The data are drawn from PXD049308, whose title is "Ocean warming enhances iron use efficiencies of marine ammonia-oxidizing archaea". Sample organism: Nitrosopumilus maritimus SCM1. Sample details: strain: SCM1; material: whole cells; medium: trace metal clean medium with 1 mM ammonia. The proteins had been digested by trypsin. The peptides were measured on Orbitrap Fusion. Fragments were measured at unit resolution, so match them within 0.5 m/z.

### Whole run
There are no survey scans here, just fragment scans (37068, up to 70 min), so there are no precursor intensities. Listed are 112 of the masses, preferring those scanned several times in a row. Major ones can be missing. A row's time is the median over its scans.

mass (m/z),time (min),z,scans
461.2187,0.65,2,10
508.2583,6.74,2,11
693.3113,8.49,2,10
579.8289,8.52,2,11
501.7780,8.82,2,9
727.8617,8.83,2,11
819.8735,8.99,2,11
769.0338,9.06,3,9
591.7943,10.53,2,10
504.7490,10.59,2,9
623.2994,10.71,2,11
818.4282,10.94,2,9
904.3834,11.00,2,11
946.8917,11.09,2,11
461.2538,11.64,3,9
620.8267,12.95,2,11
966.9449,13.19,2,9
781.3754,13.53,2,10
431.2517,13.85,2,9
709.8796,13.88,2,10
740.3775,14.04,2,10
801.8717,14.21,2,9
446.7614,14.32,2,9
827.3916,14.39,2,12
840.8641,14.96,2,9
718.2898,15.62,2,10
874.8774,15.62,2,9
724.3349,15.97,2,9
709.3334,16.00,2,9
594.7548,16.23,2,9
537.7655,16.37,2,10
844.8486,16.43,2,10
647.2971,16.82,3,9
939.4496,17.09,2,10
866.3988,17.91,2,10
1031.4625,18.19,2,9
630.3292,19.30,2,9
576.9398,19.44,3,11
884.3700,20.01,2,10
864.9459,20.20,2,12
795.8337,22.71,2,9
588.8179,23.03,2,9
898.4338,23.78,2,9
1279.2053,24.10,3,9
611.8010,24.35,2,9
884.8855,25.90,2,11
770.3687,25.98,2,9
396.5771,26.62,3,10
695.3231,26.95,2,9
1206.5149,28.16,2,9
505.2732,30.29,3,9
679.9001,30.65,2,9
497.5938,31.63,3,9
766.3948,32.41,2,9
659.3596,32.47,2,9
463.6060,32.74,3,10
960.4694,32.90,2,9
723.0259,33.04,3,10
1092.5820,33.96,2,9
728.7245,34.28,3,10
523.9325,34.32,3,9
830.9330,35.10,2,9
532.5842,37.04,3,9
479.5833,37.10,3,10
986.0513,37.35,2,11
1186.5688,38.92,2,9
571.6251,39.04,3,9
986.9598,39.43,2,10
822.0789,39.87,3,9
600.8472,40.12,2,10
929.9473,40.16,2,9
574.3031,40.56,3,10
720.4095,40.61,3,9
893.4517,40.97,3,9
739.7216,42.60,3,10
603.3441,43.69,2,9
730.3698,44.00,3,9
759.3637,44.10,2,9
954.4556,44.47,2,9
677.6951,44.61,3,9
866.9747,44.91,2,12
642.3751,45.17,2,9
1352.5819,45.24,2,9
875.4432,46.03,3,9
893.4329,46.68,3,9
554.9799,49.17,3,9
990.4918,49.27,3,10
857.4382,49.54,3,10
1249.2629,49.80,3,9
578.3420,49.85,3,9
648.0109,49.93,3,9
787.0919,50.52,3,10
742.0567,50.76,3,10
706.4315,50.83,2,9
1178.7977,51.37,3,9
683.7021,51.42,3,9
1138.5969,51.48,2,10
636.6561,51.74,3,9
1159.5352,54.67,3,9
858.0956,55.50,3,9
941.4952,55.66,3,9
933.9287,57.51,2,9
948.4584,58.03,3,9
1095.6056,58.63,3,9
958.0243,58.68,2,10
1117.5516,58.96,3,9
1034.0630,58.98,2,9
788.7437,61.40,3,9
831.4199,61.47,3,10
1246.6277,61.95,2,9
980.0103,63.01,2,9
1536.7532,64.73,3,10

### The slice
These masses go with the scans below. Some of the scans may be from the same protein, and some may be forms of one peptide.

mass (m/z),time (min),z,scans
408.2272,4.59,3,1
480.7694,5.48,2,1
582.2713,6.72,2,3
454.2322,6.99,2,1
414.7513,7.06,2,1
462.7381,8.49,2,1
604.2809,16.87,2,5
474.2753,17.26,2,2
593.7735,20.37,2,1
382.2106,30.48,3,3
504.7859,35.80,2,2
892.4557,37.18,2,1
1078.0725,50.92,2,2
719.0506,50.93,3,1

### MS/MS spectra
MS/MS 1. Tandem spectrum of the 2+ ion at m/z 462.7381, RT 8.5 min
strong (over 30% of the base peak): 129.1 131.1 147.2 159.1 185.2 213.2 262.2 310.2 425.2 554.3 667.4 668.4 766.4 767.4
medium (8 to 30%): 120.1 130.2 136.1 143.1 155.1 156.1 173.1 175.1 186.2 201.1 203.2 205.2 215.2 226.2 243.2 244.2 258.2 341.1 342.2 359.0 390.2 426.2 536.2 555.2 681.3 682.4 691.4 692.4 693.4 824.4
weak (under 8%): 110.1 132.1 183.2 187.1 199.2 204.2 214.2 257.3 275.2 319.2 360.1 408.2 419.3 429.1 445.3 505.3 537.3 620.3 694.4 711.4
Matches: {"SAVIEYDK": 0.99}
Source protein: Roadblock/LAMTOR2 domain-containing protein (Nmar_1350, A9A2K7)
Fragment annotation: 667.4 is y5; 131.1 is a2; 159.1 is b2; 554.3 is y4; 425.2 is y3; 766.4 is y6; 129.1 is y1-H2O; 668.4 is y5 M+1; 262.2 is y2; 147.2 is y1; 767.4 is y6 M+1; 536.2 is y4-H2O; 555.2 is y4 M+1; 258.2 is b3; 426.2 is y3 M+1; 244.2 is y2-H2O; 136.1 is Imm-Y; 408.2 is y3-NH3; 419.3 is y7 2+

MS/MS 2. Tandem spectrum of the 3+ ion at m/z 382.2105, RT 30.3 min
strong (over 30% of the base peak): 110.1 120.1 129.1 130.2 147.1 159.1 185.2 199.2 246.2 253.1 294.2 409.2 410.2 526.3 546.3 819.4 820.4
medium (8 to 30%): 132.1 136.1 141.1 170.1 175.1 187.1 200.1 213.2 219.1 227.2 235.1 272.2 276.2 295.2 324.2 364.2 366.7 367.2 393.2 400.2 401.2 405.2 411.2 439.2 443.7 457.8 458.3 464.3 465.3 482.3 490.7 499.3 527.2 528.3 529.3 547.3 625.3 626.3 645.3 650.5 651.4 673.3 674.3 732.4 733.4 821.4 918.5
Matches: {"LLVSWHDFK": 0.99}
Source protein: 3-dehydroquinate dehydratase (aroD, A9A234)
Fragment annotation: 199.2 is a2; 819.4 is y6; 546.3 is y4; 159.1 is Imm-W; 294.2 is y2; 129.1 is y1-H2O; 147.1 is y1; 120.1 is Imm-F; 110.1 is Imm-H; 410.2 is y6 2+; 409.2 is y3; 547.3 is y4 M+1; 732.4 is y5; 227.2 is b2; 733.4 is y5 M+1; 366.7 is y5 2+; 490.7 is b8-H2O 2+; 918.5 is y7

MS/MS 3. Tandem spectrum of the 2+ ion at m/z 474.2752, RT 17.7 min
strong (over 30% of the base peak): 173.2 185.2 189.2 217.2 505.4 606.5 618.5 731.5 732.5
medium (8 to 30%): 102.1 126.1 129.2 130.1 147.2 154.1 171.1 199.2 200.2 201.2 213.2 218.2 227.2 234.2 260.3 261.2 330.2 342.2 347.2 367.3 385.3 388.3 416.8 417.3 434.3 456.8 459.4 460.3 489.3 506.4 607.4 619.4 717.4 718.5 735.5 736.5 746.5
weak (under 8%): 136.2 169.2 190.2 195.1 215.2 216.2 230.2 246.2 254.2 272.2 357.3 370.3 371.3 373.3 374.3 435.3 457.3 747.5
Matches: {"SELIASISK": 0.99}
Source protein: Roadblock/LAMTOR2 domain-containing protein (Nmar_1350, A9A2K7)
Fragment annotation: 217.2 is b2; 189.2 is a2; 505.4 is y5; 731.5 is y7; 618.5 is y6; 732.5 is y7 M+1; 330.2 is b3; 234.2 is y2; 619.4 is y6 M+1; 199.2 is b2-H2O; 434.3 is y4; 129.2 is y1-H2O; 417.3 is y4-NH3; 147.2 is y1; 347.2 is y3; 506.4 is y5 M+1; 216.2 is y2-H2O; 357.3 is y7-H2O 2+; 435.3 is y4 M+1

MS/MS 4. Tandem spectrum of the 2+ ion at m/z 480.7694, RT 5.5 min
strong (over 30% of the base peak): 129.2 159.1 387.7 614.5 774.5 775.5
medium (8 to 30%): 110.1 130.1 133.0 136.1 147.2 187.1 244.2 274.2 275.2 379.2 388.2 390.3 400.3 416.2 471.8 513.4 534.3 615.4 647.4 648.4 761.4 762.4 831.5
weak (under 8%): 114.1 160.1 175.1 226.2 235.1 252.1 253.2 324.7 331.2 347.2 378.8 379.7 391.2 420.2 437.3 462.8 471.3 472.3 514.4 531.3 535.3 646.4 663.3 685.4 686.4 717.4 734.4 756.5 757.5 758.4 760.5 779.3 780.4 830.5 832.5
Matches: {"SVC[+57.0215]TLRPK": 0.99}
Source protein: 3-dehydroquinate dehydratase (aroD, A9A234)
Fragment annotation: 159.1 is a2; 774.5 is y6; 775.5 is y6 M+1; 614.5 is y5; 387.7 is y6 2+; 129.2 is y1-H2O; 187.1 is b2; 513.4 is y4; 615.4 is y5 M+1; 147.2 is y1; 244.2 is y2; 400.3 is y3; 471.8 is precursor-H2O 2+; 226.2 is y2-H2O; 514.4 is y4 M+1; 717.4 is b6; 757.5 is y6-NH3; 756.5 is y6-H2O; 347.2 is b3; 437.3 is y7 2+; 420.2 is a4

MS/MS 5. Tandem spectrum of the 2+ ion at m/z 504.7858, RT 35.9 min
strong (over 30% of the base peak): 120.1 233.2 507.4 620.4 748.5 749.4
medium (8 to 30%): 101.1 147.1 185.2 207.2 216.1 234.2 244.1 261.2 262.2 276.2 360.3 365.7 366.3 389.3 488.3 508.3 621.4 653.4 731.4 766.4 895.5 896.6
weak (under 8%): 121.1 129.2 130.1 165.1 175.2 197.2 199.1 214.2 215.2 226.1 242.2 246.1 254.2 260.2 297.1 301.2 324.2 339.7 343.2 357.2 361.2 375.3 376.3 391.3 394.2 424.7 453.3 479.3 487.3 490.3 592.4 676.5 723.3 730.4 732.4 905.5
Matches: {"LFQLFNAR": 0.99}
Source protein: Small ribosomal subunit protein uS19 (rps19, A9A5J1)
Fragment annotation: 748.5 is y6; 620.4 is y5; 233.2 is a2; 120.1 is Imm-F; 507.4 is y4; 749.4 is y6 M+1; 621.4 is y5 M+1; 895.5 is y7; 389.3 is b3; 731.4 is y6-NH3; 261.2 is b2; 244.1 is b2-NH3; 360.3 is y3; 508.3 is y4 M+1; 896.6 is y7 M+1; 175.2 is y1; 730.4 is y6-H2O; 246.1 is y2; 732.4 is y6-NH3 M+1; 343.2 is y3-NH3; 490.3 is y4-NH3; 254.2 is y4 2+

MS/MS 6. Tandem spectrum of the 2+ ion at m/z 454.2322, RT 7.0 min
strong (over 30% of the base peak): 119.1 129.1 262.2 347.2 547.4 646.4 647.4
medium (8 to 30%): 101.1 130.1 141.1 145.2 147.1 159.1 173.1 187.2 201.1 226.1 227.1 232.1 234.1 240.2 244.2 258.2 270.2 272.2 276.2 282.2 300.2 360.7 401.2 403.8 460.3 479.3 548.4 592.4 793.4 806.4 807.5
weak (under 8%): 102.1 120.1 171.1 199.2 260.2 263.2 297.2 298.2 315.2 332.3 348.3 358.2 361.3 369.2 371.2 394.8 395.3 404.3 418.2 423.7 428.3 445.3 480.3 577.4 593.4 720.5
Matches: {"TC[+57.0215]VSIAEK": 0.99}
Source protein: 3-dehydroquinate dehydratase (aroD, A9A234)
Fragment annotation: 646.4 is y6; 547.4 is y5; 129.1 is y1-H2O; 262.2 is b2; 347.2 is y3; 647.4 is y6 M+1; 147.1 is y1; 548.4 is y5 M+1; 258.2 is y2-H2O; 806.4 is y7; 276.2 is y2; 234.1 is a2; 460.3 is y4; 244.2 is b2-H2O; 807.5 is y7 M+1; 403.8 is y7 2+; 361.3 is b3; 445.3 is precursor-H2O 2+

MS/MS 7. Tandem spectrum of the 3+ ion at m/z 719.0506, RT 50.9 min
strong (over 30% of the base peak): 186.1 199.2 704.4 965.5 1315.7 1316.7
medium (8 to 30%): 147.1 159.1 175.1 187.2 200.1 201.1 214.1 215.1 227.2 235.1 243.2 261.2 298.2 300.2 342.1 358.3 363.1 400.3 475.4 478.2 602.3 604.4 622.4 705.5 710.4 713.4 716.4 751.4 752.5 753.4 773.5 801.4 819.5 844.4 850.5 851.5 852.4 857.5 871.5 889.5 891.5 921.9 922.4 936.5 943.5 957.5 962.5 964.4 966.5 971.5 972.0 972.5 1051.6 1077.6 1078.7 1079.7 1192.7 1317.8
Matches: {"LIAEYNPYLLDVEFNTLK": 0.99}
Source protein: 3-dehydroquinate dehydratase (aroD, A9A234)
Fragment annotation: 965.5 is y8; 704.4 is b6; 199.2 is a2; 1078.7 is y9; 850.5 is y7; 227.2 is b2; 751.4 is y6; 604.4 is y5-H2O; 966.5 is y8 M+1; 1079.7 is y9 M+1; 851.5 is y7 M+1; 705.5 is b6 M+1; 936.5 is a8; 298.2 is b3; 801.4 is b7; 752.5 is y6 M+1; 622.4 is y5; 1077.6 is b9; 713.4 is precursor-H2O 3+; 475.4 is y4; 243.2 is y2-NH3; 773.5 is a7; 147.1 is y1

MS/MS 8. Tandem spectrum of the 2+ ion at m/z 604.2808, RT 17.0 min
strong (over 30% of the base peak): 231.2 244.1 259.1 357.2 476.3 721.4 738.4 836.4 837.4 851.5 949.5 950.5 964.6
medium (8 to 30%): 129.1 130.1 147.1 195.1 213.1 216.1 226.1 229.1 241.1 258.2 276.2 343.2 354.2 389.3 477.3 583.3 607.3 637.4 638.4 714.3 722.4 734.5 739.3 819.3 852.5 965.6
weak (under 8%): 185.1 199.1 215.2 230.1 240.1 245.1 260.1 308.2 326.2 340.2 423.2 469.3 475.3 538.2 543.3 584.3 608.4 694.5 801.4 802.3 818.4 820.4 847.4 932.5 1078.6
Matches: {"EELDNMSLEK": 0.99}
Source protein: Small ribosomal subunit protein uS19 (rps19, A9A5J1)
Fragment annotation: 836.4 is y7; 949.5 is y8; 721.4 is y6; 476.3 is y4; 837.4 is y7 M+1; 231.2 is a2; 950.5 is y8 M+1; 259.1 is b2; 607.3 is y5; 241.1 is b2-H2O; 276.2 is y2; 147.1 is y1; 722.4 is y6 M+1; 354.2 is b3-H2O; 819.3 is b7; 258.2 is y2-H2O; 129.1 is y1-H2O; 389.3 is y3; 714.3 is b6-H2O; 583.3 is b5-H2O; 477.3 is y4 M+1; 475.3 is y8 2+; 818.4 is y7-H2O; 469.3 is b4-H2O; 820.4 is b7 M+1; 608.4 is y5 M+1; 801.4 is b7-H2O; 1078.6 is y9

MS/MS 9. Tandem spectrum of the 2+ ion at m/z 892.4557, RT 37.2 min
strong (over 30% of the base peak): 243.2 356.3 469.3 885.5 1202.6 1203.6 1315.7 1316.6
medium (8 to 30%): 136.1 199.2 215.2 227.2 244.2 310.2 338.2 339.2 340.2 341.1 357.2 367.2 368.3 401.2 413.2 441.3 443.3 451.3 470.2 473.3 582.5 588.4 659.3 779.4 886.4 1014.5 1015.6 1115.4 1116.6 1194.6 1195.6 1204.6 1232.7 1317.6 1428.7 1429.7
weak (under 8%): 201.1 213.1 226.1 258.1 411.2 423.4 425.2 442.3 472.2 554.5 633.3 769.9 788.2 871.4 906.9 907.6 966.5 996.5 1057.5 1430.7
Matches: {"ELLLISTEPEADYYK": 0.99}
Source protein: Roadblock/LAMTOR2 domain-containing protein (Nmar_1350, A9A2K7)
Fragment annotation: 1202.6 is y10; 1203.6 is y10 M+1; 356.3 is b3; 243.2 is b2; 885.5 is y7; 1315.7 is y11; 1316.6 is y11 M+1; 469.3 is b4; 886.4 is y7 M+1; 215.2 is a2; 1115.4 is y9; 338.2 is b3-H2O; 441.3 is a4; 451.3 is b4-H2O; 1116.6 is y9 M+1; 357.2 is b3 M+1; 136.1 is Imm-Y; 582.5 is b5; 1014.5 is y8; 310.2 is y2; 443.3 is y7 2+; 1428.7 is y12; 473.3 is y3; 588.4 is y4; 659.3 is y5; 470.2 is b4 M+1; 226.1 is b2-NH3; 554.5 is a5

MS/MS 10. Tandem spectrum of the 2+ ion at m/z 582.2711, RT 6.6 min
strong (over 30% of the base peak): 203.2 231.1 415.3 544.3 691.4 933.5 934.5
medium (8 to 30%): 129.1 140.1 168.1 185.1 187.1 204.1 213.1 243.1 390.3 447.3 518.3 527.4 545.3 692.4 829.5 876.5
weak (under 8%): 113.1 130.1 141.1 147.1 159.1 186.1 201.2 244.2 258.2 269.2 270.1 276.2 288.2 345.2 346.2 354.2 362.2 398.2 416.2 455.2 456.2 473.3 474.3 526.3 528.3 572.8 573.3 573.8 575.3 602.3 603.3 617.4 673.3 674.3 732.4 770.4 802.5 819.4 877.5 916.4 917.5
Matches: {"TEGGQFPGNEK": 0.99}
Source protein: 3-dehydroquinate dehydratase (aroD, A9A234)
Fragment annotation: 544.3 is y5; 933.5 is y9; 203.2 is a2; 934.5 is y9 M+1; 231.1 is b2; 691.4 is y6; 545.3 is y5 M+1; 692.4 is y6 M+1; 876.5 is y8; 527.4 is y5-NH3; 213.1 is b2-H2O; 129.1 is y1-H2O; 447.3 is y4; 390.3 is y3; 877.5 is y8 M+1; 288.2 is b3; 526.3 is y5-H2O; 573.3 is precursor-H2O 2+; 473.3 is b5; 802.5 is y7-NH3; 147.1 is y1; 916.4 is y9-NH3; 345.2 is b4; 673.3 is y6-H2O; 258.2 is y2-H2O; 819.4 is y7; 455.2 is b5-H2O; 276.2 is y2; 602.3 is b6-H2O; 917.5 is y9-NH3 M+1; 528.3 is y5-NH3 M+1

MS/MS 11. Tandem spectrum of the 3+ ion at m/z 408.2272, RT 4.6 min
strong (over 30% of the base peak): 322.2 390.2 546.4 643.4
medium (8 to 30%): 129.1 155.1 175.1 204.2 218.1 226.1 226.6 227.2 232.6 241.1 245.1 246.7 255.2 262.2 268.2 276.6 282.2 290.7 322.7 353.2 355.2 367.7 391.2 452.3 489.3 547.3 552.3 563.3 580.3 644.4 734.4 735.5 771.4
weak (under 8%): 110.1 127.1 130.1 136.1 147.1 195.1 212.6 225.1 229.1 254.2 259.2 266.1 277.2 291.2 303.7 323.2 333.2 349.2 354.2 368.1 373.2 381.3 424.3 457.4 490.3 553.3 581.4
Matches: {"KVSHGAPGVGASR": 0.99}
Source protein: Small ribosomal subunit protein uS19 (rps19, A9A5J1)
Fragment annotation: 390.2 is y4; 546.4 is y6; 643.4 is y7; 322.2 is y7 2+; 489.3 is y5; 644.4 is y7 M+1; 580.3 is b6; 255.2 is b5 2+; 391.2 is y4 M+1; 547.3 is y6 M+1; 226.6 is b4 2+ or b7 3+; 734.4 is b8; 452.3 is b4; 175.1 is y1; 262.2 is y2; 771.4 is y9; 245.1 is y2-NH3 or y5 2+; 367.7 is b8 2+; 290.7 is b6 2+; 373.2 is y4-NH3; 333.2 is y3; 110.1 is Imm-H; 490.3 is y5 M+1; 424.3 is a4; 581.4 is b6 M+1

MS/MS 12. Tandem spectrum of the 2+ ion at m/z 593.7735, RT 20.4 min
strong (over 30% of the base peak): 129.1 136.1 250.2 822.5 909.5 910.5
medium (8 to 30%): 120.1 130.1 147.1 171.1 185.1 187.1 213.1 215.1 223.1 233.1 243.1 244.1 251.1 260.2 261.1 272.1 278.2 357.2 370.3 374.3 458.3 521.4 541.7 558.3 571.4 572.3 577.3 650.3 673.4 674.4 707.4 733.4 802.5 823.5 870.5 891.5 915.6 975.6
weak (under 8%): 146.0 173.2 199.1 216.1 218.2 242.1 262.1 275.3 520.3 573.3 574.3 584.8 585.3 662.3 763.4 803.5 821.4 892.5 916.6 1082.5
Matches: {"NYSDDAFNIK": 0.99}
Source protein: Uncharacterized protein (Nmar_1451, A9A3T5)
Fragment annotation: 250.2 is a2; 909.5 is y8; 910.5 is y8 M+1; 136.1 is Imm-Y; 129.1 is y1-H2O; 822.5 is y7; 147.1 is y1; 374.3 is y3; 278.2 is b2; 707.4 is y6; 823.5 is y7 M+1; 261.1 is b2-NH3; 521.4 is y4; 357.2 is y3-NH3; 260.2 is y2 or b2-H2O; 120.1 is Imm-F; 577.3 is b5-H2O; 891.5 is y8-H2O; 584.8 is precursor-H2O 2+; 574.3 is y5-H2O

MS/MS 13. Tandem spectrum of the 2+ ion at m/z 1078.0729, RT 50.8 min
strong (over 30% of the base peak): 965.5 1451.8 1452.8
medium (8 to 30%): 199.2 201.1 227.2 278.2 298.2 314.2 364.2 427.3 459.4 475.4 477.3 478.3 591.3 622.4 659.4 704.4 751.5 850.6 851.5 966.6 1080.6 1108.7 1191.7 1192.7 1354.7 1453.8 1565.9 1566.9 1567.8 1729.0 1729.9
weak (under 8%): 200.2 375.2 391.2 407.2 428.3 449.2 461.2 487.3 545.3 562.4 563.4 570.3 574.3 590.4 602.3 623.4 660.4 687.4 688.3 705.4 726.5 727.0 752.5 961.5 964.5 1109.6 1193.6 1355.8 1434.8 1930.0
Same neutral mass as scan 7, in a different charge state and at about the same time. The peaks in common include scan 7's b2, b3, b6, y4, y5, y6, y7 and y8.
Matches: {"LIAEYNPYLLDVEFNTLK": 0.99}
Source protein: 3-dehydroquinate dehydratase (aroD, A9A234)
Fragment annotation: 1452.8 is y12 M+1; 1451.8 is y12; 965.5 is y8; 1566.9 is y13 M+1; 227.2 is b2; 1565.9 is y13; 199.2 is a2; 1191.7 is y10; 1192.7 is y10 M+1; 966.6 is y8 M+1; 427.3 is b4; 850.6 is y7; 298.2 is b3; 1354.7 is y11; 622.4 is y5; 751.5 is y6; 475.4 is y4; 704.4 is b6; 1729.0 is y14; 726.5 is y12 2+; 1355.8 is y11 M+1; 1434.8 is y12-NH3; 562.4 is a5; 623.4 is y5 M+1; 964.5 is b8; 428.3 is b4 M+1; 687.4 is b6-NH3; 752.5 is y6 M+1; 590.4 is b5; 705.4 is b6 M+1

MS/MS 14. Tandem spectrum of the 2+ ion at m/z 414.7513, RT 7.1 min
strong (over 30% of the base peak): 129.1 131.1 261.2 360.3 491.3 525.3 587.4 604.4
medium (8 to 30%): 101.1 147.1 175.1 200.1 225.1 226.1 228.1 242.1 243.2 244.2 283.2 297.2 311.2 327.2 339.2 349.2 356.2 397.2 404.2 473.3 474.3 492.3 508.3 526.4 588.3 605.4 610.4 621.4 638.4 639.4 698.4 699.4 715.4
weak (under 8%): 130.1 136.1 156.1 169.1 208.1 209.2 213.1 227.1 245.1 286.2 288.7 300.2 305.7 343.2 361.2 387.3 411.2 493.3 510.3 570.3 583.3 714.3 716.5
Matches: {"LQNIVNK": 0.99}
Source protein: DNA repair helicase (Nmar_0451, A9A5E8)
Fragment annotation: 587.4 is y5; 261.2 is y2; 360.3 is y3; 129.1 is y1-H2O; 242.1 is b2; 698.4 is y6-NH3; 356.2 is b3; 147.1 is y1; 339.2 is b3-NH3; 473.3 is y4; 225.1 is b2-NH3; 715.4 is y6; 588.3 is y5 M+1; 699.4 is y6-NH3 M+1; 570.3 is y5-NH3; 343.2 is y3-NH3; 716.5 is y6 M+1; 361.2 is y3 M+1

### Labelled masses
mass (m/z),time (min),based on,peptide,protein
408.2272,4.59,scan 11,KVSHGAPGVGASR,rps19
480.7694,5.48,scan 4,SVC[+57.0215]TLRPK,aroD
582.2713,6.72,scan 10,TEGGQFPGNEK,aroD
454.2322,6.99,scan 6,TC[+57.0215]VSIAEK,aroD
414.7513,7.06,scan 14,LQNIVNK,DNA repair helicase (A9A5E8)
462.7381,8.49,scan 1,SAVIEYDK,Roadblock/LAMTOR2 domain-containing protein (A9A2K7)
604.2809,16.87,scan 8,EELDNMSLEK,rps19
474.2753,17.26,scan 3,SELIASISK,Roadblock/LAMTOR2 domain-containing protein (A9A2K7)
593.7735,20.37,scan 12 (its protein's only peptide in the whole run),NYSDDAFNIK,Uncharacterized protein (A9A3T5) (rests on one peptide)
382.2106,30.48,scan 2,LLVSWHDFK,aroD
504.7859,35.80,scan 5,LFQLFNAR,rps19
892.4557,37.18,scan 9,ELLLISTEPEADYYK,Roadblock/LAMTOR2 domain-containing protein (A9A2K7)
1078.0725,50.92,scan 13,LIAEYNPYLLDVEFNTLK,aroD
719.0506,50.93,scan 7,LIAEYNPYLLDVEFNTLK,aroD

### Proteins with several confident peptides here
- Scans 1, 3 and 9: 3 peptides of Roadblock/LAMTOR2 domain-containing protein (Nmar_1350, A9A2K7). These scans cover residues 27-35, 73-80 and 92-106 of its 116 residues.
- Scans 2, 4, 6, 7, 10 and 13: 5 peptides of 3-dehydroquinate dehydratase (aroD, A9A234). These scans cover residues 5-12, 57-75, 83-100 and 116-124 of its 223 residues.
- Scans 5, 8 and 11: 3 peptides of Small ribosomal subunit protein uS19 (rps19, A9A5J1). These scans cover residues 13-30 and 111-123 of its 131 residues.